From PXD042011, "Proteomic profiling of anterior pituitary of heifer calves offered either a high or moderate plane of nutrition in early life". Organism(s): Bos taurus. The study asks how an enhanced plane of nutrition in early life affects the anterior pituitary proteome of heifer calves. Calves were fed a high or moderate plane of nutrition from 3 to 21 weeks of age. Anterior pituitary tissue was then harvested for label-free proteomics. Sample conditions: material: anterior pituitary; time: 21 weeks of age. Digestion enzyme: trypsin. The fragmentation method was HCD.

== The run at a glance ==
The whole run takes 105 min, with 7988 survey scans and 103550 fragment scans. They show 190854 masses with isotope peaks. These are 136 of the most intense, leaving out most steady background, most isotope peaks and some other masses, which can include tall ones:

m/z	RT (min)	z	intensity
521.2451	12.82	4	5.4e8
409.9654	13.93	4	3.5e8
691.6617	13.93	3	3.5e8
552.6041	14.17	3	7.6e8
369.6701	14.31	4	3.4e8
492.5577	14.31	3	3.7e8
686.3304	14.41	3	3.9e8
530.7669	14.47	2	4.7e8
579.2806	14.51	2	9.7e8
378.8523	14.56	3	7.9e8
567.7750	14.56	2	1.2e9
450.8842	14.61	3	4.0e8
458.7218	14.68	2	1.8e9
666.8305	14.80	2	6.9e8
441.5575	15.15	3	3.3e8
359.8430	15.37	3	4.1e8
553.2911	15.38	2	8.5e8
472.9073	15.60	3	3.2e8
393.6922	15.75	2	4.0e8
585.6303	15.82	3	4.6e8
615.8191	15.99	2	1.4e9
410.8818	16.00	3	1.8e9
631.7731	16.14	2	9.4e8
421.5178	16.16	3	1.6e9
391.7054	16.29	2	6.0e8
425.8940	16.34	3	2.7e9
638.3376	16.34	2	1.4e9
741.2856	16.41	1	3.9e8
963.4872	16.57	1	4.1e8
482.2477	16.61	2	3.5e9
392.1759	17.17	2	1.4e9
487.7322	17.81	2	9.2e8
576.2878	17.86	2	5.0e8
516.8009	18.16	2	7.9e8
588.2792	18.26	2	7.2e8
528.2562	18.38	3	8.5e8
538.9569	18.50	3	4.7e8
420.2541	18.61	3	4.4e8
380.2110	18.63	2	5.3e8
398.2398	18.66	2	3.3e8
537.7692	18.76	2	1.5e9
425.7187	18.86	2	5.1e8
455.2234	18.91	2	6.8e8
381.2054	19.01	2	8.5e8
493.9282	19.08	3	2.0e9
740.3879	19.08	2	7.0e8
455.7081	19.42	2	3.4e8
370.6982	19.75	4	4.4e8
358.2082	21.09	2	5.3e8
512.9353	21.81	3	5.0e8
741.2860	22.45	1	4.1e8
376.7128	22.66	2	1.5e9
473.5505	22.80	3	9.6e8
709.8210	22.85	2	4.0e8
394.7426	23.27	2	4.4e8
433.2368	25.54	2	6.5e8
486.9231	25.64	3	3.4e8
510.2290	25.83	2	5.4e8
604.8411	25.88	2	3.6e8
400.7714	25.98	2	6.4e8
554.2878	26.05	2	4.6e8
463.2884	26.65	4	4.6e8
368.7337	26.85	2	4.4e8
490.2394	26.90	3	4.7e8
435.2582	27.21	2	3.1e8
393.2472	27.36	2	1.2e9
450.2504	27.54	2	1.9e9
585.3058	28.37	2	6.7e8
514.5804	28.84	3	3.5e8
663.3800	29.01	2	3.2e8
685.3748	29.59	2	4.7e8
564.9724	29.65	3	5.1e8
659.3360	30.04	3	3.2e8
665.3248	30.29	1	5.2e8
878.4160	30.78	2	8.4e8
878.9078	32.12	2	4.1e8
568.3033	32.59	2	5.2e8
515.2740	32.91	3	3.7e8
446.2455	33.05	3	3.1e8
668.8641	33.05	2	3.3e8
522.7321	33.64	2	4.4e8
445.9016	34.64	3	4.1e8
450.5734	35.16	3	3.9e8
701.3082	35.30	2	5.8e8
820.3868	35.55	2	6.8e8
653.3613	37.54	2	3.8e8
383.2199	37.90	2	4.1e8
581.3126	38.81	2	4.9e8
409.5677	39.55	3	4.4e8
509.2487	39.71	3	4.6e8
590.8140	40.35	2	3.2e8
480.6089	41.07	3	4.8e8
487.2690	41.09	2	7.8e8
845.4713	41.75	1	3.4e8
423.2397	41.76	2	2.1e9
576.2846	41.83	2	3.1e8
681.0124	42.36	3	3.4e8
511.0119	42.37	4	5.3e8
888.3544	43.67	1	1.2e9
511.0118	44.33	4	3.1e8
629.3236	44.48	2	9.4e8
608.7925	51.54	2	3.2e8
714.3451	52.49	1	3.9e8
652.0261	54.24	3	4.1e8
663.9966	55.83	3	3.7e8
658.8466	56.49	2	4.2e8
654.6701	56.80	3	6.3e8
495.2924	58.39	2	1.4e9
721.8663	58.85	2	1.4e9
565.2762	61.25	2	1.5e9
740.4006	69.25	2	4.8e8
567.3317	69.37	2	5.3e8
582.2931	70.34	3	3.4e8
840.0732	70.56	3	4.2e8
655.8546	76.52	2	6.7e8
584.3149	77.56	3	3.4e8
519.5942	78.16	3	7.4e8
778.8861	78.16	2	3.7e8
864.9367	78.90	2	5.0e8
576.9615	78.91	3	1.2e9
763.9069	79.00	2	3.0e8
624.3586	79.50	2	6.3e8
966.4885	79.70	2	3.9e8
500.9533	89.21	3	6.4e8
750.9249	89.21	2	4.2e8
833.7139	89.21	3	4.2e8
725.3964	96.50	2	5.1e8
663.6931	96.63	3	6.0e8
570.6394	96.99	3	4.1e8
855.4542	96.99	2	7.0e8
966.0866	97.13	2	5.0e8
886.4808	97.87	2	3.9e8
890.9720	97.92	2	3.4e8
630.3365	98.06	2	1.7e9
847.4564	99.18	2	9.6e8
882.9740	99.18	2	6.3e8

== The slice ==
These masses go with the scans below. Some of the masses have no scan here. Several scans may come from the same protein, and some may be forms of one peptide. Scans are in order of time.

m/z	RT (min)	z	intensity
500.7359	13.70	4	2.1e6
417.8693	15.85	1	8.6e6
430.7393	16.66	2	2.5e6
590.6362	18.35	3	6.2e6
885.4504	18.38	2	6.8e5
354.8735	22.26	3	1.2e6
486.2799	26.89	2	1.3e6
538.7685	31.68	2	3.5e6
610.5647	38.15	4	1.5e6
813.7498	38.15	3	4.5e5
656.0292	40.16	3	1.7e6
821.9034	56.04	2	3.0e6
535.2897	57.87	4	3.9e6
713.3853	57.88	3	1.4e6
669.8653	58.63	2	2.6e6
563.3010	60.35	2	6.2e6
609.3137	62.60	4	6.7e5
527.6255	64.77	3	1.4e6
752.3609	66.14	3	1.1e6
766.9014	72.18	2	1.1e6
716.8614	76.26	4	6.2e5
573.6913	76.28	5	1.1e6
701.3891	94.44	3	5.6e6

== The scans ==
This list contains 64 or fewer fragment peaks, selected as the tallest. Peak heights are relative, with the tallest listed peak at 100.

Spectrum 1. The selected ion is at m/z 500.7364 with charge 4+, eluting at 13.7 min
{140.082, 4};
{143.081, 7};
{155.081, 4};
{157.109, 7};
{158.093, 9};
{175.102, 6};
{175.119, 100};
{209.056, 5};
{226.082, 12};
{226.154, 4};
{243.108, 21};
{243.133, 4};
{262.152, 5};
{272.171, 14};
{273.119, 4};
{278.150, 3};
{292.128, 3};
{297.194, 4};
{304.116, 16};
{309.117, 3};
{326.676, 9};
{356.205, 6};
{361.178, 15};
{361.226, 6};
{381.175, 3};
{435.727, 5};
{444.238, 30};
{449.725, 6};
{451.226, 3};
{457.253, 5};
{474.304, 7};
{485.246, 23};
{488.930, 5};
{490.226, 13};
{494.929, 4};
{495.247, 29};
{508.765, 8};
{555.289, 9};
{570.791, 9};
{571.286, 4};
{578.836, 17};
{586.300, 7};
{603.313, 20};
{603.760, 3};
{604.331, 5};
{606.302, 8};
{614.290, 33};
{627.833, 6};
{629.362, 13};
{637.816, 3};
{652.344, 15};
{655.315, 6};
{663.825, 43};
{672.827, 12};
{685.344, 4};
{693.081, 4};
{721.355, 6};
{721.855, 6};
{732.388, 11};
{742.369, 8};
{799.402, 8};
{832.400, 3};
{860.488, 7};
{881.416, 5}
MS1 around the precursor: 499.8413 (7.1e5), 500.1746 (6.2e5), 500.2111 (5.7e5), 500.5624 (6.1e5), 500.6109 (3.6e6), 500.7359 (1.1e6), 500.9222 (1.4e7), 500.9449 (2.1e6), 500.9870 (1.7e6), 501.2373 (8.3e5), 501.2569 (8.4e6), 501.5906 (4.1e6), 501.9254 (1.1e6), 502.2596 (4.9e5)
Peptide: AAGDDSPHRQPSEPPGEPR
Chance of being right: 90%
Protein: Myelin expression factor 2 (MYEF2, A0A3Q1LY89)
Fragment assignments: y1 = 175.119 | y13^3 = 495.247 | y6 = 652.344 | y2 = 272.171 | y6^2 = 326.676 | y5 = 555.289 | y1-17 = 158.093 | y13^2 = 742.369 | y1-18 = 157.109 | b2 = 143.081 | y12-17^2 = 685.344 | y5^2 = 278.150 | int(EPPG) = 381.175
Looks chimeric with: RAQEEAGRLEADR, charge 3, m/z 500.92; its peaks: b3 = 356.205 | b4 = 485.246 | y4 = 490.226 | y5 = 603.313 | b5 = 614.290

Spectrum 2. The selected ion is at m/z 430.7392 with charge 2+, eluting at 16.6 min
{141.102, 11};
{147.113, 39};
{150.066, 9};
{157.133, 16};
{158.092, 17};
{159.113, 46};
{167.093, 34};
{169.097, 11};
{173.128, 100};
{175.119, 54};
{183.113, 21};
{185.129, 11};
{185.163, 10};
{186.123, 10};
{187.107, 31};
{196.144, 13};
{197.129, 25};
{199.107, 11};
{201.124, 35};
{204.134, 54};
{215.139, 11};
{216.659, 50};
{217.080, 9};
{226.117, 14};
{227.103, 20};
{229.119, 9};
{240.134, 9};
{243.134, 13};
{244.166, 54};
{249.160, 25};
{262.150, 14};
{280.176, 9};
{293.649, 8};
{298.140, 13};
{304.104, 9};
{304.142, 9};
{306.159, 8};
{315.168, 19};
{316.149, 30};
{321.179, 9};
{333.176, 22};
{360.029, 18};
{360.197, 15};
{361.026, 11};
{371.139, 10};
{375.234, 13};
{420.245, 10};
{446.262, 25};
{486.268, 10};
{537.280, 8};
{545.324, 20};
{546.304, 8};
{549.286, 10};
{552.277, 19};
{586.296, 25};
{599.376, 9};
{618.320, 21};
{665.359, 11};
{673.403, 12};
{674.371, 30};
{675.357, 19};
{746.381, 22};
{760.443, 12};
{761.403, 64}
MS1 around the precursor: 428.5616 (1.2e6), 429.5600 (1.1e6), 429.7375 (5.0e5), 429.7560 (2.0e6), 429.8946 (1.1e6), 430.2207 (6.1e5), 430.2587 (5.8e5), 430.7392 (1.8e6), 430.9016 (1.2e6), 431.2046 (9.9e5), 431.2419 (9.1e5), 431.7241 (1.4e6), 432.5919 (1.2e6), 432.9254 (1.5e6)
Peptide: VSEVLEGK
Chance of being right: 99%
Protein: Alanyl-tRNA editing protein Aarsd1 (AARSD1, Q32LK1)
Fragment assignments: y7 = 761.403 | y2 = 204.134 | a2 = 159.113 | y1 = 147.113 | b2 = 187.107 | b3 = 316.149 | y6 = 674.371 | y4 = 446.262 | y3 = 333.176 | y5 = 545.324 | y3-18 = 315.168 | b3-18 = 298.140 | b2-18 = 169.097 | y2-18 = 186.123

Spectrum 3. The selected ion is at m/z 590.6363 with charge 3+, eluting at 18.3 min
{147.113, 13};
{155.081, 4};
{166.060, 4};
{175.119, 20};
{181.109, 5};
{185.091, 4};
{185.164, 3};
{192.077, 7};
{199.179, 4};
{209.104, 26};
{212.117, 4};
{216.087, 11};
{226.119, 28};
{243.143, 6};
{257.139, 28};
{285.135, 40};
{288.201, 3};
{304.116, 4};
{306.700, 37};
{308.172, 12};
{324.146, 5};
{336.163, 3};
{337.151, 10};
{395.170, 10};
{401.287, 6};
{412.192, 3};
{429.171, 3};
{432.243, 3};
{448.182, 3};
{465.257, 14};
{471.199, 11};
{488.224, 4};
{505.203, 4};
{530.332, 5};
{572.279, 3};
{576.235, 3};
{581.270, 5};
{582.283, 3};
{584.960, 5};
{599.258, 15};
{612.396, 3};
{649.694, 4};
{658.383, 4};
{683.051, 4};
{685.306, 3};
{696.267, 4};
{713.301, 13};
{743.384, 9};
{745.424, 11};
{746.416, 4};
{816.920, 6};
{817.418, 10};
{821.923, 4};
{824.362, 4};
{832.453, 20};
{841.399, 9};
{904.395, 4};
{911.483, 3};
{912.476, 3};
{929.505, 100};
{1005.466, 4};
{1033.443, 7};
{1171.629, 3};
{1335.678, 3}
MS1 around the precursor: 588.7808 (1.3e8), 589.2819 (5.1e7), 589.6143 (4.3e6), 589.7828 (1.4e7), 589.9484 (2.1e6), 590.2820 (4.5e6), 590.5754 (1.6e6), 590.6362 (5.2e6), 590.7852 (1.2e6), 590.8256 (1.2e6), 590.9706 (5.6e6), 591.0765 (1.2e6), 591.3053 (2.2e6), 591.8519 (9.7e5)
Peptide: HFGEQNKPSSQEILR
Chance of being right: 99%
Protein: Pituitary-specific positive transcription factor 1 (POU1F1, P10036)
Fragment assignments: y8 = 929.505 | b2 = 285.135 | a2 = 257.139 | y1 = 175.119 | y7 = 832.453 | b5 = 599.258 | y8^2 = 465.257 | b6 = 713.301 | b4 = 471.199 | y6 = 745.424 | y14^2+i = 817.418 | y13^2 = 743.384 | b7 = 841.399 | y14^2 = 816.920 | int(NK) = 243.143 | y3 = 401.287 | y4 = 530.332 | b3-18 = 324.146 | p-17^3 = 584.960 | b6-17 = 696.267 | y5 = 658.383 | int(PS) = 185.091 | b7-17 = 824.362 | int(GEQN) = 429.171 | y8-17 = 912.476 | y2 = 288.201 | b12^2 = 685.306 | b7-18^2 = 412.192

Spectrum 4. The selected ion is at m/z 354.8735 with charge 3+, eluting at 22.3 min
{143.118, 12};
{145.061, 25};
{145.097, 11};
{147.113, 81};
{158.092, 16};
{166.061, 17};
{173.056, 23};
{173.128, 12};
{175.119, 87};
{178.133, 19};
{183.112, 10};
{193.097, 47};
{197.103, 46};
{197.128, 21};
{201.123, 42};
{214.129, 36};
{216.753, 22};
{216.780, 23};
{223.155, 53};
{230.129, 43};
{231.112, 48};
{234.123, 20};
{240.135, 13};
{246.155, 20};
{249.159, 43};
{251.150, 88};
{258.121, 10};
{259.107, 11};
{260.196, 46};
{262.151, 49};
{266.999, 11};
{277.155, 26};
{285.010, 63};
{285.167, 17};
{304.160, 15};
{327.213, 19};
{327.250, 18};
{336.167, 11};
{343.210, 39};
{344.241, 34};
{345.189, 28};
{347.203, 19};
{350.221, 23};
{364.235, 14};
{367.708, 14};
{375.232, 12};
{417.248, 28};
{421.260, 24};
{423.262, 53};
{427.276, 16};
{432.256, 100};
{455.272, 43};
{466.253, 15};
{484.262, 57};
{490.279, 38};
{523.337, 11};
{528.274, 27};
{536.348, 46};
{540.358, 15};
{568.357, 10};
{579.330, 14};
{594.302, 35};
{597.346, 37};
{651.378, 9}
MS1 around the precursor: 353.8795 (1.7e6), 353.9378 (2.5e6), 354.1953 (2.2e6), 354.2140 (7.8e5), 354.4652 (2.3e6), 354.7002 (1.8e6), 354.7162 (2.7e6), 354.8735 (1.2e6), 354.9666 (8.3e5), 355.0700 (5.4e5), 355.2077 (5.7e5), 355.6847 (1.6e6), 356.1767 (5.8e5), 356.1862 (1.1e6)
Peptide: LHVAPQLER
Chance of being right: 90%
Protein: Polynucleotide kinase 3'-phosphatase (PNKP, A0AAA9TS03)
Fragment assignments: b2 = 251.150 | y1 = 175.119 | a2 = 223.155 | y3 = 417.248 | y4-17 = 528.274 | b4 = 421.260 | b3 = 350.221 | y1-17 = 158.092 | y2 = 304.160 | y8-18^2 = 466.253
Looks chimeric with: GRLQILHIHTAR, charge 4, m/z 354.47; its peaks: b2 = 214.129 | y2 = 246.155 | b3 = 327.213 | y3 = 347.203 | b4 = 455.272 | y4 = 484.262 | b5 = 568.357 | y5 = 597.346

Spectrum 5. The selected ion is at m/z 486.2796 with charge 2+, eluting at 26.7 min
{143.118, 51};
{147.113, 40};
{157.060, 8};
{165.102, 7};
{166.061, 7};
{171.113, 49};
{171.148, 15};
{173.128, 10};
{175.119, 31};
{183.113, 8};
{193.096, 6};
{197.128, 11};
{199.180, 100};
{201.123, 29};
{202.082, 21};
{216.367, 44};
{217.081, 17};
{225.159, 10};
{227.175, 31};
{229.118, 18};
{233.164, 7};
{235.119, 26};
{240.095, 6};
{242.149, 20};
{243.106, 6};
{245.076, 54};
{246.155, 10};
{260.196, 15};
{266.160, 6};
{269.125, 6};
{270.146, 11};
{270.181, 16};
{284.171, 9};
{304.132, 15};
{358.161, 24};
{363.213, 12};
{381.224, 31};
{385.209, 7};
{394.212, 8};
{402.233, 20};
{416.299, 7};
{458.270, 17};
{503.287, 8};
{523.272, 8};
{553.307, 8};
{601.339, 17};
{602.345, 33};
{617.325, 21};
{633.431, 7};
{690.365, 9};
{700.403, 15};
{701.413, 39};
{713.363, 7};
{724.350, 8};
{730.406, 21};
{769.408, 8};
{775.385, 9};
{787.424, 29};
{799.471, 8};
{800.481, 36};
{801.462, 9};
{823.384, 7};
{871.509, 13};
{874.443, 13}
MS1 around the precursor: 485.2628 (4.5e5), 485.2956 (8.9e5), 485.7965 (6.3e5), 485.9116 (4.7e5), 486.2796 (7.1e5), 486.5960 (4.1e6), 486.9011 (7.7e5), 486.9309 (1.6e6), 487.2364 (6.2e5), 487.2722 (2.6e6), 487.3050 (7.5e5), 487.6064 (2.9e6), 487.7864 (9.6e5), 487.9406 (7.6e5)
Peptide: AVALEELAR
Chance of being right: 75%
Other contenders: AGLLNTPGTK (confidence 20%)
Protein: Ras association domain family member 10 (RASSF10, E1BF74), if the peptide is right
Fragment assignments (first sequence): a2 = 143.118 | b2 = 171.113 | y1 = 175.119 | y5 = 617.325 | y6 = 730.406 | b3 = 242.149 | y2 = 246.155
Looks chimeric with: LLDELSPHTAPHK, charge 3, m/z 486.60; its peaks: y1 = 147.113 | b2 = 227.175 | y2 = 284.171 | y3 = 381.224 | y5 = 553.307 | y6 = 690.365 | y7 = 787.424

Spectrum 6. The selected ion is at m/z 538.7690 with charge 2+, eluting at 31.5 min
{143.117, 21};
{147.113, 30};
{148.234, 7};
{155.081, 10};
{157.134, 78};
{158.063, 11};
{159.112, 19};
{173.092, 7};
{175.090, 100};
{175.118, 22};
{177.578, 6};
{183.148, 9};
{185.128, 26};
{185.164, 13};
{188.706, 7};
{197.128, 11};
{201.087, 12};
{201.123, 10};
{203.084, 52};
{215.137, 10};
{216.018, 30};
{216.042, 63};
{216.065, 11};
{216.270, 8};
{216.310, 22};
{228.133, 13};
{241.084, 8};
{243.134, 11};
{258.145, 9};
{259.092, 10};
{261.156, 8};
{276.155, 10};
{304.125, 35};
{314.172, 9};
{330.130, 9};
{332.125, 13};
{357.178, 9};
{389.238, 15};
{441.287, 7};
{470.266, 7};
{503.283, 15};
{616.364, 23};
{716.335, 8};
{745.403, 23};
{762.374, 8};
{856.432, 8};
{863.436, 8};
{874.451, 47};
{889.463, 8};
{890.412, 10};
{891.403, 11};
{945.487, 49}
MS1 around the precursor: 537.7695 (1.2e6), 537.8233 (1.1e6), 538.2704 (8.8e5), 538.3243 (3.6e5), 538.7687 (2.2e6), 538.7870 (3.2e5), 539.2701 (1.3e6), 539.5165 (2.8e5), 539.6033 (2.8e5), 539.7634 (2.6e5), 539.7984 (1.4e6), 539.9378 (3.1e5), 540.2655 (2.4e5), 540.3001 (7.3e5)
Peptide: MAEELNLEK
Chance of being right: 99%
Protein: Pituitary-specific positive transcription factor 1 (POU1F1, P10036)
Fragment assignments: a2 = 175.090 | b2 = 203.084 | y8 = 945.487 | y7 = 874.451 | y1 = 147.113 | y6 = 745.403 | y5 = 616.364 | y4 = 503.283 | y3 = 389.238 | b3 = 332.125 | y2 = 276.155 | int(ELN) = 357.178 | y2-18 = 258.145 | int(AEE) = 330.130 | y7-18 = 856.432

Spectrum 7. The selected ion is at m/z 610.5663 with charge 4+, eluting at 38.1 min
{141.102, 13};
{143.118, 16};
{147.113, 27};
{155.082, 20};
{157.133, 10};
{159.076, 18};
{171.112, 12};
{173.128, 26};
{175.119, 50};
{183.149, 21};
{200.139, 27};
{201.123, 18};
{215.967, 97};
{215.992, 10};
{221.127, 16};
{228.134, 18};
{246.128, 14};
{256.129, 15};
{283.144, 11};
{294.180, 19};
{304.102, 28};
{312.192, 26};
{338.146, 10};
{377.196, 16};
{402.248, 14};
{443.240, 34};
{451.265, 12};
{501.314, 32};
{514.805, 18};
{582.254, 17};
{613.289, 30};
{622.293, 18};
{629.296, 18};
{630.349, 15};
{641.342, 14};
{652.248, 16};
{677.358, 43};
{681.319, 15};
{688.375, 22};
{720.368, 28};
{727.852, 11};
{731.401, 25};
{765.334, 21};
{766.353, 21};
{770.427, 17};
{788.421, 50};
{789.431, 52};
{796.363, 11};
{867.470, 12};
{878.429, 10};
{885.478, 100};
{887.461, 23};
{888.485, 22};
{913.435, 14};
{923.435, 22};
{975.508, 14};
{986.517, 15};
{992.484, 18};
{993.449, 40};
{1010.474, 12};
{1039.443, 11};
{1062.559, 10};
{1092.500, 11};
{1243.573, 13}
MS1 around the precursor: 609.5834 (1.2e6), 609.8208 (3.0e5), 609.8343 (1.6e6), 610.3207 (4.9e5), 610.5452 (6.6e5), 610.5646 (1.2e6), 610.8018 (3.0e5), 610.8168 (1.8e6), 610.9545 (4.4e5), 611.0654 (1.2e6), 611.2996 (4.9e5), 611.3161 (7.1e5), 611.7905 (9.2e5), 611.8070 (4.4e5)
Peptide: RGTQADHFTQTPLTPGTEVQVR
Chance of being right: 99%
Protein: Alanyl-tRNA editing protein Aarsd1 (AARSD1, Q32LK1)
Fragment assignments: y8 = 885.478 | y1 = 175.119 | y7 = 788.421 | b4 = 443.240 | y4 = 501.314 | b11-18^2 = 613.289 | int(TPL) = 312.192 | y6 = 731.401 | b7 = 766.353 | int(TPL-18) = 294.180 | b6 = 629.296 | b11^2 = 622.293 | y7-18 = 770.427 | y9 = 986.517 | b7^3 = 256.129 | y5 = 630.349 | b8 = 913.435 | y3 = 402.248 | b11 = 1243.573 | y8-18 = 867.470

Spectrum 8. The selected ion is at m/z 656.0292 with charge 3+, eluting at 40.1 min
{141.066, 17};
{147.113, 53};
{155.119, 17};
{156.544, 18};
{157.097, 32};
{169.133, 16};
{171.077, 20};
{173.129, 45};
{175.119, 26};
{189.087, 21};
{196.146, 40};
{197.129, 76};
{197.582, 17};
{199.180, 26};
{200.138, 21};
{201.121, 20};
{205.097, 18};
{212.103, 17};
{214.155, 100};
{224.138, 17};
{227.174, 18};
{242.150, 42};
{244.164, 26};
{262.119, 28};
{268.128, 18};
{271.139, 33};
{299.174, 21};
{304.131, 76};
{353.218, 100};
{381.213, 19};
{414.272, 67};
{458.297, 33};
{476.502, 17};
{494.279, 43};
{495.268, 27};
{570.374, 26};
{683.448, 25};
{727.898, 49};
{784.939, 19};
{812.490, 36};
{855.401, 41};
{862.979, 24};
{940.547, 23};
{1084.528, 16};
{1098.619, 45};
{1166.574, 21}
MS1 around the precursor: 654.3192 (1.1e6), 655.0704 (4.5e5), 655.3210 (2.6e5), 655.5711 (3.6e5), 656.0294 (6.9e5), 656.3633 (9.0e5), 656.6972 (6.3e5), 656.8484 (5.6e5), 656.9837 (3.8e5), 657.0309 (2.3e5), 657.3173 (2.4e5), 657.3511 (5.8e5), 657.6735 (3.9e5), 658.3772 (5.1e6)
Peptide: QLGVNPSTAGTQELRPGLK
Chance of being right: 99%
Protein: Polynucleotide kinase 3'-phosphatase (PNKP, A0AAA9TS03)
Fragment assignments: a2 = 214.155 | y4 = 414.272 | y1 = 147.113 | y14^2 = 727.898 | y10 = 1098.619 | b5-18 = 494.279 | b2 = 242.150 | y7 = 812.490 | int(GVN) = 271.139 | y5 = 570.374 | y6 = 683.448 | y17^2 = 862.979 | y8 = 940.547 | b3 = 299.174 | b4-17 = 381.213 | b2-18 = 224.138

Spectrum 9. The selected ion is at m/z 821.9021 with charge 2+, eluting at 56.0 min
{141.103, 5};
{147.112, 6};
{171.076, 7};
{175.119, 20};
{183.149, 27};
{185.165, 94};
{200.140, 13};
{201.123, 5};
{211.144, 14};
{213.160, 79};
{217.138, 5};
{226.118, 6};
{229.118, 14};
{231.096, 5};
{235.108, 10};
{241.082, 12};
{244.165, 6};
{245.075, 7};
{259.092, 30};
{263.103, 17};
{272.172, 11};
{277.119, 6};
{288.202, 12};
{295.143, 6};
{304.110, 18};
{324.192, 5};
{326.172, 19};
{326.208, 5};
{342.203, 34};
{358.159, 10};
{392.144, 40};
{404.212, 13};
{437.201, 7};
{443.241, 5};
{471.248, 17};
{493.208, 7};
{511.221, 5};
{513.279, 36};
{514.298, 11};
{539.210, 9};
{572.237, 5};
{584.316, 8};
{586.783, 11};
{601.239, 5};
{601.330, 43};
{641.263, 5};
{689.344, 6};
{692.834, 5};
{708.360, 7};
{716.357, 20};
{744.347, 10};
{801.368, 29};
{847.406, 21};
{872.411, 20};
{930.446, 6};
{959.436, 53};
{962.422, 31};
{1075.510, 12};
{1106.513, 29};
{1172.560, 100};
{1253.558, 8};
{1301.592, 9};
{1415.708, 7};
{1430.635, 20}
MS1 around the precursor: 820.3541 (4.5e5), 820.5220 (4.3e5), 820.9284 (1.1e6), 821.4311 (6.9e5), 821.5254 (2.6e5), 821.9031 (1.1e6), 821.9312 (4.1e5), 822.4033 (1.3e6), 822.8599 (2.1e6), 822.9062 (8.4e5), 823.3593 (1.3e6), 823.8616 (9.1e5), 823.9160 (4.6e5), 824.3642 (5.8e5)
Peptide: LVEEPIDMDSPEIR
Chance of being right: 99%
Protein: Pituitary-specific positive transcription factor 1 (POU1F1, P10036)
Fragment assignments: y10 = 1172.560 | a2 = 185.165 | b2 = 213.160 | y5 = 601.330 | b3 = 342.203 | y8 = 962.422 | int(EE) = 259.092 | int(PI-28) = 183.149 | y7 = 847.406 | y6 = 716.357 | y12 = 1430.635 | y1 = 175.119 | int(PID) = 326.172 | b4 = 471.248 | int(VE) = 229.118 | int(PI) = 211.144 | y2 = 288.202 | int(EE-18) = 241.082 | y9 = 1075.510 | y10^2 = 586.783 | y4 = 514.298 | int(VEE) = 358.159 | y11 = 1301.592 | int(PIDMD) = 572.237 | int(VE-28) = 201.123 | int(EE-28) = 231.096 | b3-18 = 324.192
Looks chimeric with: FDEFFSAGC[Carbamidomethyl]APGSPR, charge 2, m/z 822.86; its peaks: b2 = 263.103 | y2 = 272.172 | b3 = 392.144 | y5 = 513.279 | b4 = 539.210 | y6 = 584.316 | y7 = 744.347 | y8 = 801.368 | y10 = 959.436

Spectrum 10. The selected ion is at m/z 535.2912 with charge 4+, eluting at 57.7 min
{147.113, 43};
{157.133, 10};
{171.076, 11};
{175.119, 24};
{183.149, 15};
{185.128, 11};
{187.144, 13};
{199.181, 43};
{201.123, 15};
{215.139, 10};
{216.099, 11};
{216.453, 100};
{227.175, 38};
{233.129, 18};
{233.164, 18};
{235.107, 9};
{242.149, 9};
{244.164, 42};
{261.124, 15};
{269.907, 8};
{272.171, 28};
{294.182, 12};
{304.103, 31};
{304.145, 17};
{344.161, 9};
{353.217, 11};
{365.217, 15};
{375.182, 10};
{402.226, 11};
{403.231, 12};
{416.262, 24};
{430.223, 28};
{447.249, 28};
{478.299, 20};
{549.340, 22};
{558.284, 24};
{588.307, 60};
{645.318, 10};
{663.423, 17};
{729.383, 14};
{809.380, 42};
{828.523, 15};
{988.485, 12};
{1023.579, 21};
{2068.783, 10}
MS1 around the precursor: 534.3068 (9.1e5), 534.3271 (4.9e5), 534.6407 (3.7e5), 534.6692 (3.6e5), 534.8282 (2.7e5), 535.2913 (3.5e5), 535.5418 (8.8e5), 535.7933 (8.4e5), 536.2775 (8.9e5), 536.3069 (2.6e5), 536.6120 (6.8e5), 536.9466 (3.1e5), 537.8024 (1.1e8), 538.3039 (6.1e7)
Peptide: RC[Carbamidomethyl]LQSQDVKPYTLALAFK
Chance of being right: 99%
Protein: 5-formyltetrahydrofolate cyclo-ligase (MTHFS, Q1RMT3)
Fragment assignments: y1 = 147.113 | b3 = 430.223 | b4 = 558.284 | y5 = 549.340 | y9 = 1023.579 | y4 = 478.299 | y3 = 365.217 | y2 = 294.182 | int(ALAF) = 403.231 | a3 = 402.226 | b5 = 645.318

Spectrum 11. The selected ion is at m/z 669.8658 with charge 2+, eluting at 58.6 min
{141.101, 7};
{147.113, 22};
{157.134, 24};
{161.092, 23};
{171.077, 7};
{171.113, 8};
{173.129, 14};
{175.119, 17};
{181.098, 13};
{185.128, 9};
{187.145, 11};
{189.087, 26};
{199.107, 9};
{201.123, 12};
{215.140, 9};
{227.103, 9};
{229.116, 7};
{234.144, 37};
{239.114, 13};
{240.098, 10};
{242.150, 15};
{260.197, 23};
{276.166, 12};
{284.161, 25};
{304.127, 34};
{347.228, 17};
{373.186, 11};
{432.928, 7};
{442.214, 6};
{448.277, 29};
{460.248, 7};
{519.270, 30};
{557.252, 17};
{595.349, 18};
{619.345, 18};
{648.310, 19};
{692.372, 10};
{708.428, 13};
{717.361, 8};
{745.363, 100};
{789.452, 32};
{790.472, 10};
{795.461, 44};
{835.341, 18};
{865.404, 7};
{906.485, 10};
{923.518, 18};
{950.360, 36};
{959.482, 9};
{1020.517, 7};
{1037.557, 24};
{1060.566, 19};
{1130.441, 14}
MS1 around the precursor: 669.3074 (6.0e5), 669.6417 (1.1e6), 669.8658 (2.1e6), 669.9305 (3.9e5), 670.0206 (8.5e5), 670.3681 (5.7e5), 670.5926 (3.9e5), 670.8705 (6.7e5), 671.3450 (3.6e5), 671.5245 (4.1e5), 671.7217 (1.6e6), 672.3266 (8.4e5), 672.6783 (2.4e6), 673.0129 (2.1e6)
Peptide: TSLNQSLFTISK
Chance of being right: 99%
Protein: Pituitary-specific positive transcription factor 1 (POU1F1, P10036)
Fragment assignments: y7 = 795.461 | y2 = 234.144 | y4 = 448.277 | b2 = 189.087 | b3-18 = 284.161 | y9 = 1037.557 | a2 = 161.092 | y1 = 147.113 | y11^2 = 619.345 | y8 = 923.518 | y5 = 595.349 | y3 = 347.228 | y6 = 708.428 | y8-17 = 906.485 | b2-18 = 171.077
Looks chimeric with: DRGPMYDDPTLPEGWTR, charge 3, m/z 669.31; its peaks: y1 = 175.119 | y2 = 276.166 | y4 = 519.270 | b5 = 557.252 | y5 = 648.310 | y6 = 745.363 | b7 = 835.341

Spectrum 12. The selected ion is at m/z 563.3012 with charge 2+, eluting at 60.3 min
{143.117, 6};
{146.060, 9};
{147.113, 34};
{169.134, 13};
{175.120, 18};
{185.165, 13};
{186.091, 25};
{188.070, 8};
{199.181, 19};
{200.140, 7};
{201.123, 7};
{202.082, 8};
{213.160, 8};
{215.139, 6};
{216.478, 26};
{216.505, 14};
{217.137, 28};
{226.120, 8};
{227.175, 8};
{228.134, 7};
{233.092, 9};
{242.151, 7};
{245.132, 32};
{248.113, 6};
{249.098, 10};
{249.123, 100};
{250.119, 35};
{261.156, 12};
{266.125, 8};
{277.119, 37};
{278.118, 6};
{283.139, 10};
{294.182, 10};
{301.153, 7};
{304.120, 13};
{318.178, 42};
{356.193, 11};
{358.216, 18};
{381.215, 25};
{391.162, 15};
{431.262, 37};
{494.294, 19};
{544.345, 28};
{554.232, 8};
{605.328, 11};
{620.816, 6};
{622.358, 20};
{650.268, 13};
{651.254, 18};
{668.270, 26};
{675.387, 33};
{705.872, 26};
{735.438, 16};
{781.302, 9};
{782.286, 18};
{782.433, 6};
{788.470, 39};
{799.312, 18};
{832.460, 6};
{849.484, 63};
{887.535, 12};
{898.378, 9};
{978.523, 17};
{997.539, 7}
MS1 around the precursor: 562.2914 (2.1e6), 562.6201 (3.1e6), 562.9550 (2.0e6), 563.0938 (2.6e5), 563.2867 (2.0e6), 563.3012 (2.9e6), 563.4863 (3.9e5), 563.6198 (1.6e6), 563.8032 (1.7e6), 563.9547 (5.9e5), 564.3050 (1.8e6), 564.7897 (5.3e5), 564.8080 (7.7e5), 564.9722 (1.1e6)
Peptide: FENLQLSFK
Chance of being right: 99%
Protein: Pituitary-specific positive transcription factor 1 (POU1F1, P10036)
Fragment assignments: a2 = 249.123 | y7 = 849.484 | b2 = 277.119 | y1 = 147.113 | y3 = 381.215 | y5 = 622.358 | y4 = 494.294 | y8 = 978.523 | y6 = 735.438 | b3 = 391.162 | y5-17 = 605.328 | int(NLQ) = 356.193 | y2 = 294.182 | y7-17 = 832.460
Looks chimeric with: QHSNSNMVIMLIGNK, charge 3, m/z 562.62; its peaks: y2 = 261.156 | b2 = 266.125 | y3 = 318.178 | y4 = 431.262 | y5 = 544.345 | b5 = 554.232 | y6 = 675.387 | y7 = 788.470 | b7 = 799.312 | y8 = 887.535

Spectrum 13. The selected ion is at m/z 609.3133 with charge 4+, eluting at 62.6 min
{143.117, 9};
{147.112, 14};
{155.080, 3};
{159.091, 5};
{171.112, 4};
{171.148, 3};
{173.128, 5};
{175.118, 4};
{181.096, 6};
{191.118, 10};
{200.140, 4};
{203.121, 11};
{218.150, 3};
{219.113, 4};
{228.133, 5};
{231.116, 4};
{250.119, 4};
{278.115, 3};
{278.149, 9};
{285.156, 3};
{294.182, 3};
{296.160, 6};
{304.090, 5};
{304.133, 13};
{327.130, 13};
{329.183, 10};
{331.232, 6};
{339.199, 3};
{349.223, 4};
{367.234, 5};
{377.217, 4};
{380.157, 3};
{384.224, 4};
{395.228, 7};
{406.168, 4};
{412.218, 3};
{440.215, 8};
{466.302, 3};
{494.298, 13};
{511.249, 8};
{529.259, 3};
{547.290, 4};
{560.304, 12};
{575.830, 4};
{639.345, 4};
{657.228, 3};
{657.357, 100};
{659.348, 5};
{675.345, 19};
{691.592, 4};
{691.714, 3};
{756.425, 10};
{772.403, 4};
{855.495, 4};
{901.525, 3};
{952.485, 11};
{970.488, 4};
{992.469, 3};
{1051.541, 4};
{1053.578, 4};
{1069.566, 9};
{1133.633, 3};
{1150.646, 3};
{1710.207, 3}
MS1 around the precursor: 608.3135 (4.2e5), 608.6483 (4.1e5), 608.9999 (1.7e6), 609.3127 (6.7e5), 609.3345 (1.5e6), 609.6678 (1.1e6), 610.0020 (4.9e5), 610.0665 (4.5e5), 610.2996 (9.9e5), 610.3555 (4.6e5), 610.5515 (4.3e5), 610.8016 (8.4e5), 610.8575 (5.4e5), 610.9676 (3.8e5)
Peptide: no reliable match

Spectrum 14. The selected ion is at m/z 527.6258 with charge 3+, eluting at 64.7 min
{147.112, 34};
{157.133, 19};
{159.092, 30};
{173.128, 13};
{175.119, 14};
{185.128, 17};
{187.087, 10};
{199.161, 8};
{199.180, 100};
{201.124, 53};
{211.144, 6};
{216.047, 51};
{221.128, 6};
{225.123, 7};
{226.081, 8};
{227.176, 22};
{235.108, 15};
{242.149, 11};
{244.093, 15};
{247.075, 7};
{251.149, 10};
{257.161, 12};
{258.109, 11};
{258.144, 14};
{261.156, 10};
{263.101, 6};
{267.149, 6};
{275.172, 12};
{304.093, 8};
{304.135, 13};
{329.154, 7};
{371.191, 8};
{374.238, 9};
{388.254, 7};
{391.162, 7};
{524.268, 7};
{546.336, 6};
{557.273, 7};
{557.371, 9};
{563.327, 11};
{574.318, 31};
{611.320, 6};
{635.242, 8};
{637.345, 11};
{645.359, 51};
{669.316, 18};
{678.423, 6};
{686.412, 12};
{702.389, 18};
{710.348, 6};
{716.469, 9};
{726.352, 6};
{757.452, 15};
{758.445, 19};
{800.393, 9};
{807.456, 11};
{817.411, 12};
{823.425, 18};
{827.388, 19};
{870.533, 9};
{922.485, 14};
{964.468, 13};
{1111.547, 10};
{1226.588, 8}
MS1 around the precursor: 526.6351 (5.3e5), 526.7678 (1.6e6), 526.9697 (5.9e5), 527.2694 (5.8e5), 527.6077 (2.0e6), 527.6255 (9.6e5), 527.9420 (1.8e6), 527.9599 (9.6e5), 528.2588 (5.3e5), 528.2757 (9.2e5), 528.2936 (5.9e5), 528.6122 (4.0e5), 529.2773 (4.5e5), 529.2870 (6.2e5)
Peptide: ILHC[Carbamidomethyl]LWLAGEIQK
Chance of being right: 99%
Protein: Biliverdin reductase A (BLVRA, A0AAA9T1Q1)
Fragment assignments: a2 = 199.180 | y6 = 645.359 | y1 = 147.112 | y5 = 574.318 | imm. W = 159.092 | b2 = 227.176 | y7 = 758.445 | b6 = 823.425 | y2-17 = 258.144 | y2 = 275.172 | y2-18 = 257.161 | b5 = 637.345 | int(AGE) = 258.109 | int(LAG) = 242.149 | int(EIQ) = 371.191 | b4 = 524.268 | y3 = 388.254

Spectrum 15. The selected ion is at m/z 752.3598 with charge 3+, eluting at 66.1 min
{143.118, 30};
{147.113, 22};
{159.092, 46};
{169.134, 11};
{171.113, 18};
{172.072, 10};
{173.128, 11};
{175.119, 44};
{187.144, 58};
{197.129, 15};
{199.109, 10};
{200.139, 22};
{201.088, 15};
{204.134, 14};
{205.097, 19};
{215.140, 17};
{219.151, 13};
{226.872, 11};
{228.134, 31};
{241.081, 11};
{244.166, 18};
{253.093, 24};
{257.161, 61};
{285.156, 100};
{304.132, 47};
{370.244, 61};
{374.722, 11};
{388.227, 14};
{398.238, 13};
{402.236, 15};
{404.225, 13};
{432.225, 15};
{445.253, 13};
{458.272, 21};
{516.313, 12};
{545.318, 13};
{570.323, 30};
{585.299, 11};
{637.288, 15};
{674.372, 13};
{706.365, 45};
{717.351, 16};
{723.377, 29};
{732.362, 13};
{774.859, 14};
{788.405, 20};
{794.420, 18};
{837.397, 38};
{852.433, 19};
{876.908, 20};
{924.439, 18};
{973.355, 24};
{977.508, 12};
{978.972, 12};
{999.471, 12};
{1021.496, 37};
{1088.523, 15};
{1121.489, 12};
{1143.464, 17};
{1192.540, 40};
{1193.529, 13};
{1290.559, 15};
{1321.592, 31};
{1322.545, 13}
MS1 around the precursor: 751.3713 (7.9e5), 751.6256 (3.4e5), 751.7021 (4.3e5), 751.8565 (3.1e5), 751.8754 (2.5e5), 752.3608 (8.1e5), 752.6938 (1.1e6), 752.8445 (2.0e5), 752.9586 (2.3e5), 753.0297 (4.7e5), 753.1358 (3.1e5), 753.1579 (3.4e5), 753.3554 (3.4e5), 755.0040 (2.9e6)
Peptide: IGGGIGFGGLEAM[Carbamidomethyl]NSMGGFGGVGR
Chance of being right: 20%
Other contenders: IGGGIGFGGLE[Carbamidomethyl]AMNSMGGFGGVGR (confidence 5%)
Protein: Myelin expression factor 2 (MYEF2, A0A3Q1LY89), if the peptide is right
Fragment assignments (first sequence): b4 = 285.156 | a5 = 370.244 | a4 = 257.161 | y8 = 706.365 | y1 = 175.119 | y9 = 837.397 | b3 = 228.134 | a2 = 143.118 | a3 = 200.139 | b2 = 171.113 | y10 = 924.439 | y4 = 388.227 | y5 = 445.253 | b5 = 398.238 | int(GGG) = 172.072

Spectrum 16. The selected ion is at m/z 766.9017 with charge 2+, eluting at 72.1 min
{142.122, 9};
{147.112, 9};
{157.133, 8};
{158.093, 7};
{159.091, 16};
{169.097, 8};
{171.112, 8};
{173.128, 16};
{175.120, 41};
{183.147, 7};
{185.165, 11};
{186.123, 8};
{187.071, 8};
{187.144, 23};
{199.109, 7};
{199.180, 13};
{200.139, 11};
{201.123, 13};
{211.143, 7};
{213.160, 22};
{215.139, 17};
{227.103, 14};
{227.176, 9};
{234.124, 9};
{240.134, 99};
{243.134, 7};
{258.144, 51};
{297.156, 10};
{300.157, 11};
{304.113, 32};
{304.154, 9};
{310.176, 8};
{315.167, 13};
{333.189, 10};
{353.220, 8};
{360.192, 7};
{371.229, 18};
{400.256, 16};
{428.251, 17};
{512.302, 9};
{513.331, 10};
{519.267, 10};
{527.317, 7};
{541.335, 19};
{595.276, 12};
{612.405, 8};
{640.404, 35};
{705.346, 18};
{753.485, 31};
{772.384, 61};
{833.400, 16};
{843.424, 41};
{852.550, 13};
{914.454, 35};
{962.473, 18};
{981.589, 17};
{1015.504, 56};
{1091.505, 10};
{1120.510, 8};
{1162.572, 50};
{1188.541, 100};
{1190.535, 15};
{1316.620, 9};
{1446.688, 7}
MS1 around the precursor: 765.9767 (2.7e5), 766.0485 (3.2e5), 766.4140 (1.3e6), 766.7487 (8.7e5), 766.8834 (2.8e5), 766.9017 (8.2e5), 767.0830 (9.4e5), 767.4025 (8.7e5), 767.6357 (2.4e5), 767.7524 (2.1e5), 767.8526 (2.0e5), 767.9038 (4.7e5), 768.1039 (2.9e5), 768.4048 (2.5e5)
Peptide: GSLLFTAAPLEEER
Chance of being right: 99%
Protein: Biliverdin reductase A (BLVRA, A0AAA9T1Q1)
Fragment assignments: b3-18 = 240.134 | y6 = 772.384 | y9 = 1015.504 | b3 = 258.144 | y10 = 1162.572 | y7 = 843.424 | y1 = 175.120 | y8 = 914.454 | b4 = 371.229 | b4-18 = 353.220 | y1-17 = 158.093

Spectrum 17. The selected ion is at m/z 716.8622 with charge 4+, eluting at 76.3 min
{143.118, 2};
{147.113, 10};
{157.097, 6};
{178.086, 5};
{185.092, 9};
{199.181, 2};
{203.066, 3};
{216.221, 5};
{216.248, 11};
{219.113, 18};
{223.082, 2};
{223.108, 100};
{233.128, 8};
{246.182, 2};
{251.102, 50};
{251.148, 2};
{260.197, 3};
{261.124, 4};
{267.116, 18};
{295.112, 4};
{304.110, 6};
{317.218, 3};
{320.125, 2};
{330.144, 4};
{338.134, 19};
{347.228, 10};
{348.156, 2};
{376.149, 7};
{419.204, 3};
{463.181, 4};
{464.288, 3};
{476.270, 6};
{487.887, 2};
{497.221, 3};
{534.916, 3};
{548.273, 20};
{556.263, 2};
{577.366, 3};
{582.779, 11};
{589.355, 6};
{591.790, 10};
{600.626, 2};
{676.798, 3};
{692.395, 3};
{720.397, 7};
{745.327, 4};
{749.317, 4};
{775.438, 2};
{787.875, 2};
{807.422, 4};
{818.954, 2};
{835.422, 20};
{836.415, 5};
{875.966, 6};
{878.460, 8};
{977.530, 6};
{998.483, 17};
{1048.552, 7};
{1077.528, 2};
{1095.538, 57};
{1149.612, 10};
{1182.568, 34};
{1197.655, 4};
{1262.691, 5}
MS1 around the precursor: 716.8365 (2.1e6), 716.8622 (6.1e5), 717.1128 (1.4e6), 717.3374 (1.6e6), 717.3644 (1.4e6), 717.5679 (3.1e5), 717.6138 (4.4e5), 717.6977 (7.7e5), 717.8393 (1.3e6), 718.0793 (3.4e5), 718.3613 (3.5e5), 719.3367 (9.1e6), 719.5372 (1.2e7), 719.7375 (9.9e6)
Peptide: RFDHMQQHSGQHLITAVADDLFGLK
Chance of being right: 90%
Protein: Alanyl-tRNA editing protein Aarsd1 (AARSD1, Q32LK1)
Fragment assignments: y11 = 1149.612 | y1 = 147.113 | y8 = 878.460 | y9 = 977.530 | y12 = 1262.691 | b12^2 = 745.327 | y7 = 807.422 | b3 = 419.204 | b11^2 = 676.798 | y4 = 464.288 | y5 = 577.366 | b13^3 = 534.916 | y3 = 317.218 | b12^3 = 497.221 | y2 = 260.197 | y6 = 692.395 | b4 = 556.263
Looks chimeric with: SYSPYDMLESIK, charge 2, m/z 716.84; its peaks: b2 = 251.102 | b3 = 338.134 | y3 = 347.228 | y4 = 476.270 | y5 = 589.355 | y6 = 720.397 | y7 = 835.422 | y8 = 998.483 | y9 = 1095.538 | y10 = 1182.568

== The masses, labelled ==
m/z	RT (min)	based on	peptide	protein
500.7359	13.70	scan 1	AAGDDSPHRQPSEPPGEPR	MYEF2
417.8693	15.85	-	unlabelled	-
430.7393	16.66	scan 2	VSEVLEGK	AARSD1
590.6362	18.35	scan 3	HFGEQNKPSSQEILR	POU1F1
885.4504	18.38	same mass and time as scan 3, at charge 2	HFGEQNKPSSQEILR	POU1F1
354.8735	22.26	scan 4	LHVAPQLER	PNKP
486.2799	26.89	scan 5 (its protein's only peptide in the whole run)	AVALEELAR (uncertain)	RASSF10, if the peptide is right (rests on one peptide)
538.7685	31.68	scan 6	MAEELNLEK	POU1F1
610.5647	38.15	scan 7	RGTQADHFTQTPLTPGTEVQVR	AARSD1
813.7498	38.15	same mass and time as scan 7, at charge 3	RGTQADHFTQTPLTPGTEVQVR	AARSD1
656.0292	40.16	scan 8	QLGVNPSTAGTQELRPGLK	PNKP
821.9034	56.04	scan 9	LVEEPIDMDSPEIR	POU1F1
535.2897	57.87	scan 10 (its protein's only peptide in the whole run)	RC[Carbamidomethyl]LQSQDVKPYTLALAFK	MTHFS (rests on one peptide)
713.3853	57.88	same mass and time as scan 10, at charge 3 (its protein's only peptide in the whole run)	RC[Carbamidomethyl]LQSQDVKPYTLALAFK	MTHFS (rests on one peptide)
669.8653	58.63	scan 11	TSLNQSLFTISK	POU1F1
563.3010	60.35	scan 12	FENLQLSFK	POU1F1
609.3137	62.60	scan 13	unlabelled	-
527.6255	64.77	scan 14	ILHC[Carbamidomethyl]LWLAGEIQK	BLVRA
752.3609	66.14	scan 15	IGGGIGFGGLEAM[Carbamidomethyl]NSMGGFGGVGR (only a guess)	MYEF2, if the peptide is right
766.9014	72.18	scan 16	GSLLFTAAPLEEER	BLVRA
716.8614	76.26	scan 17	RFDHMQQHSGQHLITAVADDLFGLK	AARSD1
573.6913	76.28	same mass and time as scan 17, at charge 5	RFDHMQQHSGQHLITAVADDLFGLK	AARSD1
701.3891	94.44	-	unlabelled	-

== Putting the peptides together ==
- Scans 2, 7 and 17: 3 peptides of Alanyl-tRNA editing protein Aarsd1 (AARSD1, Q32LK1). These scans cover residues 75-96, 102-126 and 401-408 of its 444 residues.
- Scans 3, 6, 9, 11 and 12: 5 peptides of Pituitary-specific positive transcription factor 1 (POU1F1, P10036). These scans cover residues 117-130, 173-181, 232-255 and 274-285 of its 291 residues.
- Scans 4 and 8: 2 peptides of Polynucleotide kinase 3'-phosphatase (PNKP, A0AAA9TS03). These scans cover residues 52-70 and 492-500 of its 508 residues.
- Scans 14 and 16: 2 peptides of Biliverdin reductase A (BLVRA, A0AAA9T1Q1). These scans cover residues 172-185 and 302-314 of its 320 residues.